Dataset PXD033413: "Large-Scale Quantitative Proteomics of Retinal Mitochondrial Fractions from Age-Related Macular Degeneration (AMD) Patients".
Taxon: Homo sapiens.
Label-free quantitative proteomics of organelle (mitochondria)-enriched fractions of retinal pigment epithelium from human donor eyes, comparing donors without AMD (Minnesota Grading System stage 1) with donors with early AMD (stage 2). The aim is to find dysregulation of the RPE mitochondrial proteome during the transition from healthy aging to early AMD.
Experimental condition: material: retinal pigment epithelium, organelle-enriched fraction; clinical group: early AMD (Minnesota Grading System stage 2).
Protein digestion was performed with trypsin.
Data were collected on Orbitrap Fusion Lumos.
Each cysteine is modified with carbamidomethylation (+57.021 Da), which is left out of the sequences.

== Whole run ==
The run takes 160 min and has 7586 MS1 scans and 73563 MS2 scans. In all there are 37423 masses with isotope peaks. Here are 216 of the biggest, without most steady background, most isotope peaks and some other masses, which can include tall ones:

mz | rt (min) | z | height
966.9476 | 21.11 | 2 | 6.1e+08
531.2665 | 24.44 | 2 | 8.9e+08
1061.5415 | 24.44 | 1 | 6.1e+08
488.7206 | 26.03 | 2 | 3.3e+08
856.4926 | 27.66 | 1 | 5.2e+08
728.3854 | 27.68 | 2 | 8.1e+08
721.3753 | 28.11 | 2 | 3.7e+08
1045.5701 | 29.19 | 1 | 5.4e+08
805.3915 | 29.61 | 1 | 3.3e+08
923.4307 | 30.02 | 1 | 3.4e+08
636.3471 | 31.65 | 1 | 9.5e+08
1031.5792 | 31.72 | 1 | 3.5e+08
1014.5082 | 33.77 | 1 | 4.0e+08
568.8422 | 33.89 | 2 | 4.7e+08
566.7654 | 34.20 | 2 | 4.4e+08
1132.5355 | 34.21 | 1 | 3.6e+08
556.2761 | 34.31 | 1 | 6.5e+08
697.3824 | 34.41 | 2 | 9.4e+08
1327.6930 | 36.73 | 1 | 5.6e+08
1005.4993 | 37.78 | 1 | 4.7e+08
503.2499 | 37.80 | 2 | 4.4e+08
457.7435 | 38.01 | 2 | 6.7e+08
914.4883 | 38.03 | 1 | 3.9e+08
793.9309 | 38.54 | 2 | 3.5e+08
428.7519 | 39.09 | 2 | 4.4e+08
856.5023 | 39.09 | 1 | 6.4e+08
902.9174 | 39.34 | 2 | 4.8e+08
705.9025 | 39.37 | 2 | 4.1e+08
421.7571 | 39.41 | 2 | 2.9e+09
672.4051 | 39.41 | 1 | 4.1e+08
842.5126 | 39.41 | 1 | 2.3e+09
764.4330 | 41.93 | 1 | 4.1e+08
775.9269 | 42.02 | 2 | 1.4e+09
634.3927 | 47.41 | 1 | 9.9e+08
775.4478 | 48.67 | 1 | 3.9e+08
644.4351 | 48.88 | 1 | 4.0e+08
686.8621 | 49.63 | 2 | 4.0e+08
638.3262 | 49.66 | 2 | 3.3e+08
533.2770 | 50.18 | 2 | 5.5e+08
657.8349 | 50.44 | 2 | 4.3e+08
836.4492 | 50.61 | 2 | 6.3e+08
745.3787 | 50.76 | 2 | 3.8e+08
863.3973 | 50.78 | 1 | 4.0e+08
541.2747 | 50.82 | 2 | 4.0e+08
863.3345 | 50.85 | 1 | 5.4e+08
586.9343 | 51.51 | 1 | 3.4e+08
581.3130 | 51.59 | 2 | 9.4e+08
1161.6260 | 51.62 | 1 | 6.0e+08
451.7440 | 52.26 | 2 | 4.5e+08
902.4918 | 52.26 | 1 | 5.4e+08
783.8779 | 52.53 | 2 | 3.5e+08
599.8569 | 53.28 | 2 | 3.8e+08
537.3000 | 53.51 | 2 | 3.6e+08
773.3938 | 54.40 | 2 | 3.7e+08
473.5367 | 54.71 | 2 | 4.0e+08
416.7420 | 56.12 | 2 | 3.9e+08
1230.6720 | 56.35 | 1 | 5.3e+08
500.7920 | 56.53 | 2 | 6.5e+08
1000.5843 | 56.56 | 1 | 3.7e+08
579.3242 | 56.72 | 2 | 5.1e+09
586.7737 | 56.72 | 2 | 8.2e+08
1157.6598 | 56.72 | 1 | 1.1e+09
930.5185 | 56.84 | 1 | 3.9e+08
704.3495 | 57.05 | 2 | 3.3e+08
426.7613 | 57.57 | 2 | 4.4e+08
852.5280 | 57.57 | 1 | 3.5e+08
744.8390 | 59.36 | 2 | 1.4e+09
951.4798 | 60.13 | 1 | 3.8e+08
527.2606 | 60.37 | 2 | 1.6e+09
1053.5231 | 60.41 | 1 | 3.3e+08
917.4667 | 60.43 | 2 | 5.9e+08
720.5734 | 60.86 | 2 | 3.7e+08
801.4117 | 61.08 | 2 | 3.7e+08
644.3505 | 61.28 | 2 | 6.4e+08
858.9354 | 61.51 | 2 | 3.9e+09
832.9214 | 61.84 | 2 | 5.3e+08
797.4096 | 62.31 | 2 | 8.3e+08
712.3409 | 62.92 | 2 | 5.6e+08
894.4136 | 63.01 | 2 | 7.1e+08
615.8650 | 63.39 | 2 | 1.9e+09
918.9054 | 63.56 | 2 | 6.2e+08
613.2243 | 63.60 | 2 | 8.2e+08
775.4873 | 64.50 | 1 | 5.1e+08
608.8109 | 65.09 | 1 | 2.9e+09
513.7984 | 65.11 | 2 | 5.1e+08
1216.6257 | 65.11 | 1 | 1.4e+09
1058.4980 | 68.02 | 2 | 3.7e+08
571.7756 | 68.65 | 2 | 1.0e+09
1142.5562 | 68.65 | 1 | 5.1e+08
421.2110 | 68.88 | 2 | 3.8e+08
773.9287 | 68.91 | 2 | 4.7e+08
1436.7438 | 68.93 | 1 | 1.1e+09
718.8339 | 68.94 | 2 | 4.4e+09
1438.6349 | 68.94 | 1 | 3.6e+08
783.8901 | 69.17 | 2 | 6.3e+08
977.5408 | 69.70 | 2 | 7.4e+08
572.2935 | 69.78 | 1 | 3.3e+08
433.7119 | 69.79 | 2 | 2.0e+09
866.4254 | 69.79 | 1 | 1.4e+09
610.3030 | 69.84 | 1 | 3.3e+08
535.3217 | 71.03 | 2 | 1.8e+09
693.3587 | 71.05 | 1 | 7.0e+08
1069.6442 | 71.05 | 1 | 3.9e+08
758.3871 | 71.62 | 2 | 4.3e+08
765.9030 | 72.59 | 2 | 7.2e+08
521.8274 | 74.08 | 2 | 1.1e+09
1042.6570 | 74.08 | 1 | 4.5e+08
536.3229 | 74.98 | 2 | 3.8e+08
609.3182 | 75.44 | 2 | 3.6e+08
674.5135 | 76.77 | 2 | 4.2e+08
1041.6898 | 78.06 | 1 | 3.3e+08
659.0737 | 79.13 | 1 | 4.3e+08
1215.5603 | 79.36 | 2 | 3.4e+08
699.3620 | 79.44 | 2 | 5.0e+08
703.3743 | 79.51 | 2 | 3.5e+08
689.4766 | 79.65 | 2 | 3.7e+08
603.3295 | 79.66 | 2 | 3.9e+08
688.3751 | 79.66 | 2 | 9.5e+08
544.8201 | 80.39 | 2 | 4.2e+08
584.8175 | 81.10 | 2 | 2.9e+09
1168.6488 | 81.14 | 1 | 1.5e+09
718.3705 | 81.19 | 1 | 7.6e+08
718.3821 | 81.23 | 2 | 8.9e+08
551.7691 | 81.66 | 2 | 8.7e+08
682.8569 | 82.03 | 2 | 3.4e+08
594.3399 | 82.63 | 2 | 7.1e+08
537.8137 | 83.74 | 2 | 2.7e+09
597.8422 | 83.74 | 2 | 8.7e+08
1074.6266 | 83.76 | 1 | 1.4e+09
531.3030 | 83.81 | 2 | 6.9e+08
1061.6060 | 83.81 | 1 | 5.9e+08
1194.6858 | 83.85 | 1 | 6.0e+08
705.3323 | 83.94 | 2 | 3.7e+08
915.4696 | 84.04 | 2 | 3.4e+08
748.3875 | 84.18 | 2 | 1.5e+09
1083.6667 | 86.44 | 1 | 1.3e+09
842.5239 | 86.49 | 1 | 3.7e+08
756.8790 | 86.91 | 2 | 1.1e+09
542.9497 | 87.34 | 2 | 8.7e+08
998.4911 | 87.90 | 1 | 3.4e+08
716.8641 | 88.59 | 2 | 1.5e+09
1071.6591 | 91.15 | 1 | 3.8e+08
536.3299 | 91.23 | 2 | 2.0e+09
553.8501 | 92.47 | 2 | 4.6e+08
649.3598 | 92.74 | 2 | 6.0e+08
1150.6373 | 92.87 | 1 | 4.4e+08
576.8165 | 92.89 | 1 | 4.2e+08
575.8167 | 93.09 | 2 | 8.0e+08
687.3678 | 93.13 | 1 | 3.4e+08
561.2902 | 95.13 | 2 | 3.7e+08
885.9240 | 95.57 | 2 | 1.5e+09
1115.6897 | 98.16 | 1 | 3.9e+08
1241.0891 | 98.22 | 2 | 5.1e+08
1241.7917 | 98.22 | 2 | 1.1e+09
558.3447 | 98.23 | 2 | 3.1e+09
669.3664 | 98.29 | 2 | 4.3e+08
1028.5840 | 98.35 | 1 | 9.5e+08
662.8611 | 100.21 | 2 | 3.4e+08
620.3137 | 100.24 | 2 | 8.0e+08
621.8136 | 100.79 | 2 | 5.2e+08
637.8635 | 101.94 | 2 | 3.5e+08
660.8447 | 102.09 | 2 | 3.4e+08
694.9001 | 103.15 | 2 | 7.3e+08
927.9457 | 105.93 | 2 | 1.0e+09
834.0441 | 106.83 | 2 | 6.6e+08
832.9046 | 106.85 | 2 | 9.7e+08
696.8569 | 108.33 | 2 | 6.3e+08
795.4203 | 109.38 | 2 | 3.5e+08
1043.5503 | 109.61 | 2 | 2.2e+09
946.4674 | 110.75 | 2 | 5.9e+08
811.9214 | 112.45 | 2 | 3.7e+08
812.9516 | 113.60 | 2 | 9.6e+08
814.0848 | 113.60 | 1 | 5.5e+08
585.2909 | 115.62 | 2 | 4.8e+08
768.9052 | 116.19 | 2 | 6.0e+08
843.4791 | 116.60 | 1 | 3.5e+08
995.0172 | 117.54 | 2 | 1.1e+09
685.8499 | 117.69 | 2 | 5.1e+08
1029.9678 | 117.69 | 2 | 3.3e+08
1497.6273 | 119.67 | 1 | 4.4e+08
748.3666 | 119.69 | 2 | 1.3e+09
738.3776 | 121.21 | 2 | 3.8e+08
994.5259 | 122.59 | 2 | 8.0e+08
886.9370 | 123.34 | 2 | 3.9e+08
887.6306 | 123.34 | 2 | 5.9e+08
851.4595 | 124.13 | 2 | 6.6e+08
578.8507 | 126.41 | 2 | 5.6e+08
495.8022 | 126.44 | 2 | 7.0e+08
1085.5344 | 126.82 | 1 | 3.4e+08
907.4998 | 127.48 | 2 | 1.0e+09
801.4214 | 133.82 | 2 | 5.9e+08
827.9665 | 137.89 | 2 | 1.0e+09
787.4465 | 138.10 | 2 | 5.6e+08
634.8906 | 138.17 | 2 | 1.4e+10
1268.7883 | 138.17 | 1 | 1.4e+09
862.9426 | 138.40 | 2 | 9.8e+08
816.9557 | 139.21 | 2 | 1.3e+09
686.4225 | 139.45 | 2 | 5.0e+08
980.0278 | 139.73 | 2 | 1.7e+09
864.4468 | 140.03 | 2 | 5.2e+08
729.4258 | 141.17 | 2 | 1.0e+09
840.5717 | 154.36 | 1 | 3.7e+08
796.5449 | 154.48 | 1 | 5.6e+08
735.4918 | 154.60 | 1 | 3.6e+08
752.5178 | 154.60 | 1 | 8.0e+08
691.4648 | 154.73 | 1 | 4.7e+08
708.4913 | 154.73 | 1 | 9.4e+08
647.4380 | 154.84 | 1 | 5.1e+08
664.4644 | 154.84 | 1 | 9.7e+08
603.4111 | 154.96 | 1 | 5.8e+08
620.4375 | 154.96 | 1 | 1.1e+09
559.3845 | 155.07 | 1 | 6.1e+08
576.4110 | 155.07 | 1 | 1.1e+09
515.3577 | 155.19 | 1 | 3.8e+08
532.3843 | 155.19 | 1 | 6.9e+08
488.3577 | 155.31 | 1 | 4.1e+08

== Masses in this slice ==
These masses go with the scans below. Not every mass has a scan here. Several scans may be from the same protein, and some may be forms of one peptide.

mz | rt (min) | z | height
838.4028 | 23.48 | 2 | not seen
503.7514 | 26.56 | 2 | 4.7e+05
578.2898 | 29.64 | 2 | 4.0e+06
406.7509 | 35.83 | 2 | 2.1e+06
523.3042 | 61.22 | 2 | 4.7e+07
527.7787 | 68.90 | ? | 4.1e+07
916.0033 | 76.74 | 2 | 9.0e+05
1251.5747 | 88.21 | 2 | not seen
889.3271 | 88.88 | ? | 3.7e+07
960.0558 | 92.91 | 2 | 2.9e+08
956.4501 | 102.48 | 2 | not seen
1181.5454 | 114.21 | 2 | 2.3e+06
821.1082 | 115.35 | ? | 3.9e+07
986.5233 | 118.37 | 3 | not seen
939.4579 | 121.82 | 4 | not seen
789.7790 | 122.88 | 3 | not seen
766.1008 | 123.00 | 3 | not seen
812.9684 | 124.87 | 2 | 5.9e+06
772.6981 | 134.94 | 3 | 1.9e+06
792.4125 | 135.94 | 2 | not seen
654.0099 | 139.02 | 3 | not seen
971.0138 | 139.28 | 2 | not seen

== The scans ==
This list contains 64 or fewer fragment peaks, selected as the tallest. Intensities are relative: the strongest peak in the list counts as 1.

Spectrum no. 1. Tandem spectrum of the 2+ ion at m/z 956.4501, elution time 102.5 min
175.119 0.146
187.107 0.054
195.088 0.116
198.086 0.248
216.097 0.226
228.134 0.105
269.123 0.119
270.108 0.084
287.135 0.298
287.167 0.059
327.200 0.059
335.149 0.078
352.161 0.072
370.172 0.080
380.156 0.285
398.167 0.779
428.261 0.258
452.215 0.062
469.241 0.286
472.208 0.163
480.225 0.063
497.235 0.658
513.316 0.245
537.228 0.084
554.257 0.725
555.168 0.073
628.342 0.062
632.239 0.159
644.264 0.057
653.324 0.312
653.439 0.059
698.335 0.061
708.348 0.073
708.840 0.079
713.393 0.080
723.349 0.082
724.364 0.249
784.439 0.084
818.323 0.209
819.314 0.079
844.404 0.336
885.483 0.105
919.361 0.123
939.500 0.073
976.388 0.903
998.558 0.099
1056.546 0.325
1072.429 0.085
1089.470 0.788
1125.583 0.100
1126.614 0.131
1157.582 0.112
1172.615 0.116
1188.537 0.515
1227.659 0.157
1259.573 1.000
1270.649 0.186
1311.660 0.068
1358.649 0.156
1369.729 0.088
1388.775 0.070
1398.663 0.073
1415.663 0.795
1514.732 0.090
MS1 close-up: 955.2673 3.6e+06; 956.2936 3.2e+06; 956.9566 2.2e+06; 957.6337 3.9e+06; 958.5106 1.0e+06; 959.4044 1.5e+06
Fragment assignments:
y1 175.119
internal SQ-H2O 198.086
internal SQ 216.097
internal QV 228.134
internal ASQ-H2O 269.123
b3 270.108
internal ASQ 287.135
internal VGVA 327.200
y2 335.149
a4 370.172
b4-H2O 380.156
b4 398.167
a5 469.241
y3 472.208
b5 497.235
b6-NH3 537.228
b6 554.257
y4 632.239
b7 653.324
b8 724.364
y5 818.323
y6 919.361
y7 976.388
y8 1089.470
y9 1188.537
y10 1259.573
y11 1358.649
y12 1415.663
y13 1514.732
Proposed sequence: (pyro)-QASQVGVAVLGTWCHCR 0.99
From: Isoform 2 of Phosphatidylinositol N-acetylglucosaminyltransferase subunit Q (PIGQ, Q9BRB3-2) (or a close relative)

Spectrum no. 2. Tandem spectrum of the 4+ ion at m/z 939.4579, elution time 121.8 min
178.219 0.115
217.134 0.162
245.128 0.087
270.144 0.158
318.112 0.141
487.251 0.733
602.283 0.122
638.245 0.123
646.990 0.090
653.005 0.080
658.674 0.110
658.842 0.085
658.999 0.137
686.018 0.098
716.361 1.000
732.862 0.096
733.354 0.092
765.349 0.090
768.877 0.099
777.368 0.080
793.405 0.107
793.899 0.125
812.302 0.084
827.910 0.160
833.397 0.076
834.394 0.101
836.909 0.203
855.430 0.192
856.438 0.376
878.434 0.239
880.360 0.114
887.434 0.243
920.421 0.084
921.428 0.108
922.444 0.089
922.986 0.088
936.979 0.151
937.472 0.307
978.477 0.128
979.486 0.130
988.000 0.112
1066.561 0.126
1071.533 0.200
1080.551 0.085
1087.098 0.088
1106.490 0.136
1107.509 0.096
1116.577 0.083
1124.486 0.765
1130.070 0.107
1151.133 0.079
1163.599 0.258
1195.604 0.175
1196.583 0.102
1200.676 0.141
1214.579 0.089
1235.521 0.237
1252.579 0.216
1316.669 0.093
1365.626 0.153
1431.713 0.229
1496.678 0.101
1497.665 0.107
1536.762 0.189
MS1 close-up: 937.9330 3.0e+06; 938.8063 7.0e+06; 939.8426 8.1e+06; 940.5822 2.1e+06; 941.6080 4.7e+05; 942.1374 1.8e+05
Fragment assignments:
internal PF-CO 217.134
internal PF 245.128
y4 487.251
y5 602.283
internal PFDYD 638.245
b18³⁺ 658.674
b11²⁺ 658.842
b12²⁺ 716.361
y6 765.349
b14²⁺ 793.405
b15-H2O²⁺ 827.910
b15²⁺ 836.909
b16-H2O²⁺ 878.434
y7 880.360
b16²⁺ 887.434
b17²⁺ 936.979
b18-H2O²⁺ 978.477
b20-H2O²⁺ 1071.533
b20²⁺ 1080.551
y9-H2O 1106.490
y9 1124.486
b21²⁺ 1130.070
b22²⁺ 1195.604
y10-NH3 1235.521
b11 1316.669
y11 1365.626
b12 1431.713
y12 1496.678
Proposed sequence: RYCVRPNSGIIDPGSTVTVSVMLQPFDYDPNEK 0.90
From: Vesicle-associated membrane protein-associated protein A (VAPA, Q9P0L0)

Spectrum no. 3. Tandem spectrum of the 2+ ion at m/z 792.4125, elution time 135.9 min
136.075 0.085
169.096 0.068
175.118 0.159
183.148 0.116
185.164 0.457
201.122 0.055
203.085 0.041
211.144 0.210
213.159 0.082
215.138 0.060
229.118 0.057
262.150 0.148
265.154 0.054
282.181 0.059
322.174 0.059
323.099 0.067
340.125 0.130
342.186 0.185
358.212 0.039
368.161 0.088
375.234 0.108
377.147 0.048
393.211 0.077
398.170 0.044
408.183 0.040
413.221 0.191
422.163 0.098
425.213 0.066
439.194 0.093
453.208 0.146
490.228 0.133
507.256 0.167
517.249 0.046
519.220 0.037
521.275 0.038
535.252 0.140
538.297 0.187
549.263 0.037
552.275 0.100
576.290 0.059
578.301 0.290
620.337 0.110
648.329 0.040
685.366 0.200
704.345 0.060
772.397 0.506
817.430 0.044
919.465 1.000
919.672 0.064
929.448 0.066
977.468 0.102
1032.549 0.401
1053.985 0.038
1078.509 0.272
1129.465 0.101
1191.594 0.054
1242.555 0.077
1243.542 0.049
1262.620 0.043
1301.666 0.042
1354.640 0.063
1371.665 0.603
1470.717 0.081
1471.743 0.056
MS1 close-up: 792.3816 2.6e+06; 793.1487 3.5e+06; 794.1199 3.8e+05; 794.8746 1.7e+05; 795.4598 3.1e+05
Fragment assignments:
Imm-Y 136.075
y1 175.118
a2 185.164
internal LS 201.122
b2 213.159
y2 262.150
a3 282.181
internal D(-h2o)QN 340.125
y3-NH3 358.212
y3 375.234
internal SFY 398.170
internal VD(-h2o)QN 439.194
internal D(-h2o)QNI 453.208
y4-NH3 521.275
b5-NH3 535.252
y4 538.297
b5 552.275
b6-NH3 648.329
y5 685.366
y6 772.397
y7 919.465
y8 1032.549
y11-NH3 1354.640
y11 1371.665
Proposed sequence: LVD(-h2o)QNIFSFYLSR 0.85
From: Cathepsin D (CTSD, P07339)

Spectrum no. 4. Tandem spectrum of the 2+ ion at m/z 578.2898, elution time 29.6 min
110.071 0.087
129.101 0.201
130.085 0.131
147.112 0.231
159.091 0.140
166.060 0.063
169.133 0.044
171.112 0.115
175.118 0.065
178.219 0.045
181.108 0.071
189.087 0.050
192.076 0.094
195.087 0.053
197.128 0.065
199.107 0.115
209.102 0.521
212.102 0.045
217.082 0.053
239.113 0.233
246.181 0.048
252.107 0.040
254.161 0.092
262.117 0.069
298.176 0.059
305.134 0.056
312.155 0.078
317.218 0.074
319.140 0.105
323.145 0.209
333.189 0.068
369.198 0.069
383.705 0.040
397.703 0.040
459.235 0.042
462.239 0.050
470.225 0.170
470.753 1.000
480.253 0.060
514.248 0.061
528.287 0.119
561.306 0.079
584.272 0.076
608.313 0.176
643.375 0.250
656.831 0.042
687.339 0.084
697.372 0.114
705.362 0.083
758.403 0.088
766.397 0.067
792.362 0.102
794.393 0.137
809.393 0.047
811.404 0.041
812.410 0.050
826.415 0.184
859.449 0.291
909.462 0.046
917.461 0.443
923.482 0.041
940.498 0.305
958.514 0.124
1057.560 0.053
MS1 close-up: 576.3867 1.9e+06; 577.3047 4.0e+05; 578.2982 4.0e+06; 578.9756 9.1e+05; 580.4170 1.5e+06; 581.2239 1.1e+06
Fragment assignments:
Imm-H 110.071
y1 175.118
a2 189.087
b2 217.082
b3-H2O 312.155
y3 369.198
y6 697.372
y7-NH3 809.393
y7 826.415
Proposed sequence: DTLENTIGHR 0.90
From: Enoyl-CoA delta isomerase 1, mitochondrial (ECI1, P42126)

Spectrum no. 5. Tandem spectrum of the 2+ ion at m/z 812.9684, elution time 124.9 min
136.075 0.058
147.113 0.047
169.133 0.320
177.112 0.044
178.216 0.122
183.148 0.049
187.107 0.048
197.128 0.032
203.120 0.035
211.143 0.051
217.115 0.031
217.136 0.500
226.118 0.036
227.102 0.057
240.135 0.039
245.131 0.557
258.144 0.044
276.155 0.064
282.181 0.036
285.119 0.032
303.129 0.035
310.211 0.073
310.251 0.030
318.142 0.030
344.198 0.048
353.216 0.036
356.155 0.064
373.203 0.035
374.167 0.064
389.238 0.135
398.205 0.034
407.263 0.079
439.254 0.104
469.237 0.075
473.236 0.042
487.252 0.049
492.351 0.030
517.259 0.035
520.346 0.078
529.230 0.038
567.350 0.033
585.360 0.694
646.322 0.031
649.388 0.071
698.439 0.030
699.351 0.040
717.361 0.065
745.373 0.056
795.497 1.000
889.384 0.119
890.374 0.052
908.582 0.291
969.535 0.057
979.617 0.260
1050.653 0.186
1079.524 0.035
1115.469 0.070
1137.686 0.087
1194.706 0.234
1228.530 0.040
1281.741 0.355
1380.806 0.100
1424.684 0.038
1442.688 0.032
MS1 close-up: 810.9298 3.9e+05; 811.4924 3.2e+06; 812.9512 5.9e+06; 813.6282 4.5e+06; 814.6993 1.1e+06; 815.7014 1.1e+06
Fragment assignments:
y1 147.113
internal PV-CO 169.133
internal LP-CO 183.148
internal VS 187.107
internal PV 197.128
internal LP 211.143
a2 217.136
b2 245.131
y2-H2O 258.144
y2 276.155
internal ALP 282.181
internal SGSA 303.129
internal LPV 310.211
b3 344.198
internal AALP 353.216
y3 389.238
internal PLPV 407.263
internal PVLE 439.254
internal PLPVL 520.346
y5-H2O 567.350
y5 585.360
b7 646.322
internal PLPVLE 649.388
y6 698.439
b8-H2O 699.351
b8 717.361
y7 795.497
y8 908.582
y9 979.617
y10 1050.653
y11 1137.686
y12 1194.706
y13 1281.741
y14 1380.806
Proposed sequence: LMVSGSAALPLPVLEK 0.99
From: Malonate--CoA ligase ACSF3, mitochondrial (ACSF3, Q4G176)

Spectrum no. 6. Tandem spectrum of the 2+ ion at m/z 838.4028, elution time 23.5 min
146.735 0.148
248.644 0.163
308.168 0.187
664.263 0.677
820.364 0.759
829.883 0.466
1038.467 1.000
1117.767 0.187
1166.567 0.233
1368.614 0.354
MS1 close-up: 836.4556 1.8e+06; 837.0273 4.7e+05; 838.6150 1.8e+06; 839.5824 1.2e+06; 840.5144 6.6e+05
Fragment assignments: none made
Proposed sequence: not identified

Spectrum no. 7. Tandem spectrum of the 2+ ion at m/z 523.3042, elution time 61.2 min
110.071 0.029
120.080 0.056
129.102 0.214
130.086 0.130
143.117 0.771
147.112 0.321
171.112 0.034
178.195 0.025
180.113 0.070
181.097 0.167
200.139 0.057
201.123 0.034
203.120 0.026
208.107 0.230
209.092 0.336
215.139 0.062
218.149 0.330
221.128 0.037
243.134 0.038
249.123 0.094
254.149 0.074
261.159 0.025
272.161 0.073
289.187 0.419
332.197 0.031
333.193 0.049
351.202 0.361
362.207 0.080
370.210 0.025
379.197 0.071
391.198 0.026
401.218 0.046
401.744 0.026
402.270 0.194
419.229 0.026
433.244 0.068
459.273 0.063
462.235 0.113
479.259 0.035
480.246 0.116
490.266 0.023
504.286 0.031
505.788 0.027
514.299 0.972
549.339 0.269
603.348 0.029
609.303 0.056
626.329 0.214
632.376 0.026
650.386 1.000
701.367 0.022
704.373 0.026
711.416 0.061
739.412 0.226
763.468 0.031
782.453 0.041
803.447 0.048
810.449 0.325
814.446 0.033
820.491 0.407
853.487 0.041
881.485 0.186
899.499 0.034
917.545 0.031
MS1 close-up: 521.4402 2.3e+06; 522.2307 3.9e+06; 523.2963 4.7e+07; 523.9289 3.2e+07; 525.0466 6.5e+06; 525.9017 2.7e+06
Fragment assignments:
Imm-F 120.080
y1-H2O 129.102
y1-NH3 130.086
internal GI-CO 143.117
y1 147.112
internal GI 171.112
y2-H2O 200.139
y2-NH3 201.123
b2-H2O 208.107
b2-NH3 209.092
internal IT 215.139
y2 218.149
internal TF-CO 221.128
internal TF 249.123
internal FI 261.159
y3-NH3 272.161
y3 289.187
internal FIA 332.197
internal ITF 362.207
b4-NH3 379.197
y8-H2O²⁺ 401.744
y4 402.270
internal GITF 419.229
internal TFIA 433.244
y9²⁺ 459.273
b5-H2O 479.259
b5-NH3 480.246
prec-H2O²⁺ 514.299
y5 549.339
b6-H2O 626.329
y6-H2O 632.376
y6 650.386
b7-H2O 739.412
y7 763.468
b8-H2O 810.449
y8 820.491
b9-H2O 881.485
b9 899.499
y9 917.545
Proposed sequence: QPGITFIAAK 0.99
From: Cathepsin D (CTSD, P07339)

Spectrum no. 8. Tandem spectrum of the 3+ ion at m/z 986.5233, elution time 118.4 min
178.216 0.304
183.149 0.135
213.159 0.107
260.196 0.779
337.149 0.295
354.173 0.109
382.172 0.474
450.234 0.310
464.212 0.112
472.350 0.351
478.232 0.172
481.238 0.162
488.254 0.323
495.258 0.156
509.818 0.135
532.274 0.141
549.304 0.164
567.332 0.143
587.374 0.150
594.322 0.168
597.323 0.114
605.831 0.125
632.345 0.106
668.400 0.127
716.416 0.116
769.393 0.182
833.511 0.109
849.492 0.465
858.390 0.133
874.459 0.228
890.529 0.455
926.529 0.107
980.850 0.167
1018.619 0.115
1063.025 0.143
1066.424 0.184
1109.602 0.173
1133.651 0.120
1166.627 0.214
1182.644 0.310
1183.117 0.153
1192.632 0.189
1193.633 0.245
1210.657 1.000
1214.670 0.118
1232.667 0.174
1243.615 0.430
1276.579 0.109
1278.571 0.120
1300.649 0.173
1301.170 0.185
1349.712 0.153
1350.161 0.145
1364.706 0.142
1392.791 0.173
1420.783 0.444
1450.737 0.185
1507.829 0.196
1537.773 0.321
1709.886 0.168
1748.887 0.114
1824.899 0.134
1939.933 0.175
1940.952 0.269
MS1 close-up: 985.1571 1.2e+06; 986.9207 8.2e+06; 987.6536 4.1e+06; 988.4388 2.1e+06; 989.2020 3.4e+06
Fragment assignments:
internal LV 213.159
y2 260.196
a4 354.173
b4 382.172
y4 472.350
b5-NH3 478.232
b5 495.258
y9²⁺ 509.818
y10²⁺ 567.332
y5 587.374
b6 594.322
b11-NH3²⁺ 597.323
b11²⁺ 605.831
y14²⁺ 769.393
y7 833.511
b8 849.492
y16²⁺ 874.459
y8 890.529
prec-NH3³⁺ 980.850
y9 1018.619
b20²⁺ 1063.025
b10 1109.602
y10 1133.651
b11-H2O 1192.632
b11-NH3 1193.633
b11 1210.657
b23²⁺ 1243.615
a13 1392.791
b13 1420.783
y13 1450.737
b14 1507.829
y14 1537.773
b16 1709.886
b17 1824.899
b18 1939.933
b18 M+1 1940.952
Proposed sequence: ID(-h2o)GNLVVRPYTPISSDDDKGFVDLVIK 0.85
From: NADH-cytochrome b5 reductase 3 (CYB5R3, P00387)

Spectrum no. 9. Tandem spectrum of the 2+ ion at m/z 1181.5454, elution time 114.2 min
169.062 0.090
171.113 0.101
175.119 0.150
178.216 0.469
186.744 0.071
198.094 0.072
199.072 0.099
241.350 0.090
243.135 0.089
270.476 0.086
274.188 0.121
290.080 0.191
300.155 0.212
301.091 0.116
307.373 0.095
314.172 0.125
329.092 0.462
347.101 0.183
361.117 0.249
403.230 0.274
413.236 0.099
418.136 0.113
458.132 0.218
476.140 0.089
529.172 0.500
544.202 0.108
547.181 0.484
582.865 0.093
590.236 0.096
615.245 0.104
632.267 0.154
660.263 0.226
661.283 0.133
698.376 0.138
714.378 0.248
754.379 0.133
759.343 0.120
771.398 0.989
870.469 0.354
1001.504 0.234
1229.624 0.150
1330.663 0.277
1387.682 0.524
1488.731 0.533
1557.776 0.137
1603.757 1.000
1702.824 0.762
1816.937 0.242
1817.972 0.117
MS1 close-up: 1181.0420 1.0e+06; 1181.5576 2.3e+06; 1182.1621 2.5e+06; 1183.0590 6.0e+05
Fragment assignments:
b2-H2O 169.062
y1 175.119
y2 274.188
internal CE 290.080
internal EAI 314.172
b3-H2O 329.092
b3 347.101
internal CEA 361.117
y3 403.230
internal EAIV 413.236
internal GCEA 418.136
b4-H2O 458.132
b4 476.140
b5-H2O 529.172
b5 547.181
a6 632.267
b6 660.263
y6 714.378
y7-NH3 754.379
b7 759.343
y7 771.398
y8 870.469
y9 1001.504
y11 1229.624
y12 1330.663
y13 1387.682
y14 1488.731
y15 1603.757
y16 1702.824
Proposed sequence: EGCEAIVDTGTS(fo)LMVGPVDEVR 0.85
From: Cathepsin D (CTSD, P07339)

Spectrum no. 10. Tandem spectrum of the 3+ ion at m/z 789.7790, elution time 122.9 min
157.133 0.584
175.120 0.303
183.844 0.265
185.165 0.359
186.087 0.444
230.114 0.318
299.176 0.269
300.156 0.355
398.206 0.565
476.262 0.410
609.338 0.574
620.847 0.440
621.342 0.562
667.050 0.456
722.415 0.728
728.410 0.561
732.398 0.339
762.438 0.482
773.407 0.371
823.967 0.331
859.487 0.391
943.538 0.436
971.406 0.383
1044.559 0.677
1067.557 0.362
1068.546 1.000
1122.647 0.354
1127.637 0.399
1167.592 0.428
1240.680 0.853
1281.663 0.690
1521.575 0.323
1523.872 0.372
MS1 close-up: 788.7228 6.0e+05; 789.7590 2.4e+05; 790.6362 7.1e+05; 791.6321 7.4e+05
Fragment assignments:
a2 157.133
y1 175.120
internal PQHI 476.262
y5 609.338
y11²⁺ 620.847
y6 722.415
y20³⁺ 728.410
y14²⁺ 762.438
y7 859.487
y9 1044.559
y11 1240.680
y14 1523.872
Proposed sequence: ALPSPQHILGLPVGQHIYLSAR 0.90
From: NADH-cytochrome b5 reductase 3 (CYB5R3, P00387)

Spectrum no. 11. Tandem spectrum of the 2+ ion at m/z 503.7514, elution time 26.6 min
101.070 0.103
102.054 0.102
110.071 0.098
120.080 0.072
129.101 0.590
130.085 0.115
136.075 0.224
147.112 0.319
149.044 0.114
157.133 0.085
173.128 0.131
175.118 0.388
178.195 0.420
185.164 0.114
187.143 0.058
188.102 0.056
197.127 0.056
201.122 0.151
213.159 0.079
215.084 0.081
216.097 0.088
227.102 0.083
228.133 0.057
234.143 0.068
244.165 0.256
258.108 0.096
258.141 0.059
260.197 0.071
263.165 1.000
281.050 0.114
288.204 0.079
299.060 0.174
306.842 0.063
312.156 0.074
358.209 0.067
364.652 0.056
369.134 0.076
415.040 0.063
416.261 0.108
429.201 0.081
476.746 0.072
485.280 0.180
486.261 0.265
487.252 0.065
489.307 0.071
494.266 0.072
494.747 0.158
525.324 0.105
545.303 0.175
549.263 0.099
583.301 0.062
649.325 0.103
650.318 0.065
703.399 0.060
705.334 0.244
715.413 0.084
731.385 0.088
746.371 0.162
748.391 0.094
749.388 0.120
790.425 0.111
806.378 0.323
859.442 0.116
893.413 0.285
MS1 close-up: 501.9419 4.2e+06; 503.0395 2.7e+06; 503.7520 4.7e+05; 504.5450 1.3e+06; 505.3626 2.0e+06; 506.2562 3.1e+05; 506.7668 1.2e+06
Fragment assignments:
Imm-Q 101.070
Imm-E 102.054
a2 173.128
y1 175.118
b2 201.122
y2 288.204
y3 416.261
prec-H2O²⁺ 494.747
y4 545.303
y5 705.334
y6 806.378
y7 893.413
Proposed sequence: LSTCEQLR 0.99
From: Isoform 2 of Phosphatidylinositol N-acetylglucosaminyltransferase subunit Q (PIGQ, Q9BRB3-2) (or a close relative)

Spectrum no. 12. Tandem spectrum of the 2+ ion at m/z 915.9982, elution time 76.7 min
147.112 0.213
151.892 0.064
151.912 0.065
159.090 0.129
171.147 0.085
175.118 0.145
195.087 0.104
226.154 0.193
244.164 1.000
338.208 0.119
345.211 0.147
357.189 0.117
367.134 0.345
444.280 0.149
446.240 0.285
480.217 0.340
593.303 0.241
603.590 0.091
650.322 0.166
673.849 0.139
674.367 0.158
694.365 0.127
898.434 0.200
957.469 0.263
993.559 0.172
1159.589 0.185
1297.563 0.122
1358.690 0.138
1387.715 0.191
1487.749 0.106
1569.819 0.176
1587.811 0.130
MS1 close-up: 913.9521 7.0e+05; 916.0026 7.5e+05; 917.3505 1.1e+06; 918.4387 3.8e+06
Fragment assignments:
y1 147.112
y2-H2O 226.154
y2 244.164
b3 338.208
y3 345.211
y4 444.280
y12-NH3²⁺ 674.367
b12²⁺ 694.365
b8-H2O 957.469
y9 993.559
b10 1159.589
b12 1387.715
b14-H2O 1569.819
b14 1587.811
Proposed sequence: (pyro)-QIIEQDKHALLDVTPK 0.90
From: Tight junction protein 2 (TJP2, Q9UDY2)

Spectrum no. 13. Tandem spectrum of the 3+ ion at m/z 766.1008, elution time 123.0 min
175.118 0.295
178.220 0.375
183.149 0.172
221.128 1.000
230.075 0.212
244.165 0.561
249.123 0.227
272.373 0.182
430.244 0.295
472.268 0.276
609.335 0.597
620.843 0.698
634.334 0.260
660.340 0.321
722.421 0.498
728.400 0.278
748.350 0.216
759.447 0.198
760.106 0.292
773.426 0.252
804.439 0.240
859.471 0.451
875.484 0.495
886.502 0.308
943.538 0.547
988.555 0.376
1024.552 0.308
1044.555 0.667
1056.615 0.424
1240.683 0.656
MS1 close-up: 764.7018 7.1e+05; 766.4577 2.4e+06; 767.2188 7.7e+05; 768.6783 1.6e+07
Compared with scan 10, the neutral mass is about 71.03 Da lighter. The peaks in common include that scan's y1, y5, y6, y7, y9, y11, y11²⁺ and y20³⁺.
Fragment assignments:
y1 175.118
a2 183.149
y7²⁺ 430.244
b9²⁺ 472.268
y5 609.335
y11²⁺ 620.843
b6 660.340
y6 722.421
y20³⁺ 728.400
prec-H2O³⁺ 760.106
b7 773.426
y7 859.471
b8 886.502
b9 943.538
y9 1044.555
b10 1056.615
y11 1240.683
Proposed sequence: LPSPQHILGLPVGQHIYLSAR 0.99
From: NADH-cytochrome b5 reductase 3 (CYB5R3, P00387)

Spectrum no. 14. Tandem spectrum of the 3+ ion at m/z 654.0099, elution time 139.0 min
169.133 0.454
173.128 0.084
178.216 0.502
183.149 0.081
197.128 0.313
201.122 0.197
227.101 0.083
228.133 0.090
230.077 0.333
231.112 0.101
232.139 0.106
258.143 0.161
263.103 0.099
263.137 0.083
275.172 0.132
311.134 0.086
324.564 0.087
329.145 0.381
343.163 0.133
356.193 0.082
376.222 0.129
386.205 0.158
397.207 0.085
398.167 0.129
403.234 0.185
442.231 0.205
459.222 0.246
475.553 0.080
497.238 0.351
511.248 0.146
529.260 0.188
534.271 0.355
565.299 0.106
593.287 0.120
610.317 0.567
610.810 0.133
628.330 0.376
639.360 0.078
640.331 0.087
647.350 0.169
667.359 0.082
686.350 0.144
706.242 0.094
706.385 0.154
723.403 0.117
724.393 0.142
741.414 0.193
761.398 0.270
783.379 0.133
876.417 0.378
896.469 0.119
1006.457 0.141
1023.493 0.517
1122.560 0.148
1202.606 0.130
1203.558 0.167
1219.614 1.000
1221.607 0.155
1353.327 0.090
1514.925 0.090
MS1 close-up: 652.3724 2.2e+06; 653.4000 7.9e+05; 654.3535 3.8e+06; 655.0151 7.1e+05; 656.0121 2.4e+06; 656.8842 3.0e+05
Fragment assignments:
internal PV-CO 169.133
a2 173.128
internal PV 197.128
b2 201.122
internal NL 228.133
internal NN(deam) 230.077
y2-NH3 258.143
internal FD 263.103
y2 275.172
internal VNN(deam) 329.145
internal DNL 343.163
y3-NH3 386.205
b4-NH3 397.207
y3 403.234
internal NN(deam)VL 442.231
internal PVFD 459.222
b5-H2O 511.248
b5 529.260
y4 534.271
y10²⁺ 610.317
b6 628.330
y5 647.350
internal PVFDNL 686.350
b7-H2O 723.403
b7-NH3 724.393
b7 741.414
y6 761.398
y7 876.417
y8-NH3 1006.457
y8 1023.493
y9 1122.560
y10 1219.614
Proposed sequence: ISVNN(deam)VLPVFDNLMQQK 0.50 / ISVN(deam)NVLPVFDNLMQQK 0.45
The doubt is over which residue is modified.
From: Cathepsin D (CTSD, P07339)

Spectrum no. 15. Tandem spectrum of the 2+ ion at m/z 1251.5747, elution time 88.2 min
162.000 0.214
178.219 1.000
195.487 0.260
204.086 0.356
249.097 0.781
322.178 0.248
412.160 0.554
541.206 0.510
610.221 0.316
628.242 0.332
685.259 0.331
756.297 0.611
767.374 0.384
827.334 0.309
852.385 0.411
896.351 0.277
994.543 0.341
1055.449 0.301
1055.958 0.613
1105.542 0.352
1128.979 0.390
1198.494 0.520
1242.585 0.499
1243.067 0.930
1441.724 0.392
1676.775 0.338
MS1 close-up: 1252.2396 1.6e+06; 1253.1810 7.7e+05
Fragment assignments:
b2 249.097
b3 412.160
b4 541.206
b5-H2O 610.221
b5 628.242
b6 685.259
b7 756.297
y6 767.374
b8 827.334
b9-H2O 896.351
b19²⁺ 1055.449
b19²⁺ M+1 1055.958
b20²⁺ 1128.979
b11 1198.494
prec-H2O²⁺ 1242.585
prec-NH3²⁺ 1243.067
y12 1441.724
Proposed sequence: (pyro)-QHYESGAASFHSLSLHMQDFVK 0.99
From: Prenylcysteine oxidase 1-like (PCYOX1L, Q8NBM8)

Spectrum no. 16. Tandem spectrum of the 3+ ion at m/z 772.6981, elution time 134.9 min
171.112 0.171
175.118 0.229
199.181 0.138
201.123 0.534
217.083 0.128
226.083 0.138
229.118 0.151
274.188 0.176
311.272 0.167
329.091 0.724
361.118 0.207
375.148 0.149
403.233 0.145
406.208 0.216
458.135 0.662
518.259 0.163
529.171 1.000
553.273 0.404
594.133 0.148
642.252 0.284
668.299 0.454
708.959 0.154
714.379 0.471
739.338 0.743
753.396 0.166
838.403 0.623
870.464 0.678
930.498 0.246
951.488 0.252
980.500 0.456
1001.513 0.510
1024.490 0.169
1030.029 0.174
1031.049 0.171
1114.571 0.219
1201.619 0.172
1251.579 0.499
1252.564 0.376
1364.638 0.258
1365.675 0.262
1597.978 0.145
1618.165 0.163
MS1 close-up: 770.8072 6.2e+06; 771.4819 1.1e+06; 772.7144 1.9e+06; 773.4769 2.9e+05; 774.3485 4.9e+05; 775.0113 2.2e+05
Compared with scan 9, the neutral mass is about 46.00 Da lighter. The peaks in common include that scan's y1, y2, y3, y6, y8 and y9.
Fragment assignments:
y1 175.118
internal SL 201.123
internal DT 217.083
internal EV 229.118
y2 274.188
b3 329.091
internal CEA 361.118
y3 403.233
b4 458.135
y4 518.259
b5 529.171
b6 642.252
y6 714.379
y7-H2O 753.396
y8 870.464
y9 1001.513
y10 1114.571
y11 1201.619
Proposed sequence: (pyro)-EGCEAIVDTGTSLMVGPVDEVR 0.70
From: Cathepsin D (CTSD, P07339), if the peptide is right

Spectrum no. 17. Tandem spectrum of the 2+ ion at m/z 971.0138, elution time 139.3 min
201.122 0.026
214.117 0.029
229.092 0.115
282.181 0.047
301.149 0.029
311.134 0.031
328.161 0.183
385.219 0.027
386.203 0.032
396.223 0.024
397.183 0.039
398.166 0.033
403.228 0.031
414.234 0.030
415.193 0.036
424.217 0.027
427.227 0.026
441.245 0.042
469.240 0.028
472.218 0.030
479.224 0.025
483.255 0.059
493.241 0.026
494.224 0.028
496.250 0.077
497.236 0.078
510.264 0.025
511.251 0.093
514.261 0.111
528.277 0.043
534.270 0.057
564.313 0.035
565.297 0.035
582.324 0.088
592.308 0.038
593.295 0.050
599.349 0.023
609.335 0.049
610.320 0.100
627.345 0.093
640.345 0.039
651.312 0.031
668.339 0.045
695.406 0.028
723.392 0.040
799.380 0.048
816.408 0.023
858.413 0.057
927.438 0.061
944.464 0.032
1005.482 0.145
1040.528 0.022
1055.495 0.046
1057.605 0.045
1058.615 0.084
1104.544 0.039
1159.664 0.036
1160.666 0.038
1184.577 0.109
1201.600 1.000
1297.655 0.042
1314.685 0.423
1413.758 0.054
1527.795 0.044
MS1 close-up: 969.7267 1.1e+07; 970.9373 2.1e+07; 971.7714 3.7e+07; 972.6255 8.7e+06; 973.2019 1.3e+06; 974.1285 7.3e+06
Fragment assignments:
b2 201.122
internal VN 214.117
internal NN 229.092
b3-H2O 282.181
internal SVN 301.149
internal VNN 328.161
y3-H2O 385.219
y3-NH3 386.203
b4-H2O 396.223
y3 403.228
b4 414.234
internal SVNN 415.193
internal VNNV 427.227
internal NNVL 441.245
internal FD(-h2o)NL 472.218
b5-H2O 510.264
b5-NH3 511.251
b5 528.277
y4 534.270
a6 599.349
b6-H2O 609.335
b6-NH3 610.320
b6 627.345
internal PVFD(-h2o)NL 668.339
y7 858.413
y8 1005.482
y9 1104.544
y10-NH3 1184.577
y10 1201.600
y11-NH3 1297.655
y11 1314.685
y12 1413.758
y13 1527.795
Proposed sequence: ISVNNVLPVFD(-h2o)NLMQQK 0.85
From: Cathepsin D (CTSD, P07339)

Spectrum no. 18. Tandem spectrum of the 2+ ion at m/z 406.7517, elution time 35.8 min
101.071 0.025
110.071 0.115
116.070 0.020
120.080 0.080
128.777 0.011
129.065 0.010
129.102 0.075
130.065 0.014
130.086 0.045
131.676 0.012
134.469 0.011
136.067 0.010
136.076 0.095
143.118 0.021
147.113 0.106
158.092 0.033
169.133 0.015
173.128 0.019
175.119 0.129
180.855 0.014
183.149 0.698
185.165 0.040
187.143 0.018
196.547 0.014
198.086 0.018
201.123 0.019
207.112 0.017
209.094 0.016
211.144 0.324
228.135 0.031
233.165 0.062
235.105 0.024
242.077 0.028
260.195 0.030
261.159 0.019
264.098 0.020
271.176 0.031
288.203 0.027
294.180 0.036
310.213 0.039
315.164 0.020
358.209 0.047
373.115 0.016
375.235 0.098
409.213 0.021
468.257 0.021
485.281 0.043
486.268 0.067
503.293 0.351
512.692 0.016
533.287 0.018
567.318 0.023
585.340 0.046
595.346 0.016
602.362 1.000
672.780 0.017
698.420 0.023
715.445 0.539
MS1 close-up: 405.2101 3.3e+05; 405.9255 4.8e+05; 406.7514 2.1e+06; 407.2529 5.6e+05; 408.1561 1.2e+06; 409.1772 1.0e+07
Fragment assignments:
Imm-Q 101.071
y1-NH3 158.092
internal SL-CO 173.128
y1 175.119
a2 183.149
internal SL 201.123
b2 211.144
internal VQ 228.135
y2-NH3 271.176
y2 288.203
b3 310.213
internal VQS 315.164
y3-NH3 358.209
y3 375.235
y4-H2O 485.281
y4-NH3 486.268
y4 503.293
y5-NH3 585.340
y5 602.362
y6-NH3 698.420
y6 715.445
Proposed sequence: PLVQSLR 0.99
From: Lanosterol synthase (LSS, P48449)

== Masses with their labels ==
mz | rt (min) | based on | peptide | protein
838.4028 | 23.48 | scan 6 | not assigned | -
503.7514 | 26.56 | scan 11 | LSTCEQLR | PIGQ (or a close relative)
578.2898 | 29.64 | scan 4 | DTLENTIGHR | ECI1
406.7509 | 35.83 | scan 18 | PLVQSLR | LSS
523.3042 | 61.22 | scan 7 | QPGITFIAAK | CTSD
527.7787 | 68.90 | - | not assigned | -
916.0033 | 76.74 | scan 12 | (pyro)-QIIEQDKHALLDVTPK | TJP2
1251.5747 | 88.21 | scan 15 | (pyro)-QHYESGAASFHSLSLHMQDFVK | PCYOX1L
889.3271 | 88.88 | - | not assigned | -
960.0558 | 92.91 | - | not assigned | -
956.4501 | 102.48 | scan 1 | (pyro)-QASQVGVAVLGTWCHCR | PIGQ (or a close relative)
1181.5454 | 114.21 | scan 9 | EGCEAIVDTGTS(fo)LMVGPVDEVR | CTSD
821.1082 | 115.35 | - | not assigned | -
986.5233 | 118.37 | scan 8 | ID(-h2o)GNLVVRPYTPISSDDDKGFVDLVIK | CYB5R3
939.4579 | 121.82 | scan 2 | RYCVRPNSGIIDPGSTVTVSVMLQPFDYDPNEK | VAPA
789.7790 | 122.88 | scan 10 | ALPSPQHILGLPVGQHIYLSAR | CYB5R3
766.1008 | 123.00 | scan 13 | LPSPQHILGLPVGQHIYLSAR | CYB5R3
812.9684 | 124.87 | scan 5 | LMVSGSAALPLPVLEK | ACSF3
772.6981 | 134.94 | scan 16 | (pyro)-EGCEAIVDTGTSLMVGPVDEVR (uncertain) | CTSD, if the peptide is right
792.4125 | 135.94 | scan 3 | LVD(-h2o)QNIFSFYLSR | CTSD
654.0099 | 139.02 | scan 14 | ISVNN(deam)VLPVFDNLMQQK (site uncertain) | CTSD
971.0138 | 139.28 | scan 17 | ISVNNVLPVFD(-h2o)NLMQQK | CTSD

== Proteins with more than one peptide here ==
- Scans 1 and 11: 2 peptides of Isoform 2 of Phosphatidylinositol N-acetylglucosaminyltransferase subunit Q (PIGQ, Q9BRB3-2). These scans cover residues 54-70 and 244-251 of its 581 residues. Each could also come from a close relative.
- Scans 3, 7, 9, 14 and 17: 4 peptides of Cathepsin D (CTSD, P07339). These scans cover residues 185-194, 206-235 and 288-309 of its 412 residues. Scan 16 may belong here too.
- Scans 8, 10 and 13: 3 peptides of NADH-cytochrome b5 reductase 3 (CYB5R3, P00387). These scans cover residues 63-111 of its 301 residues.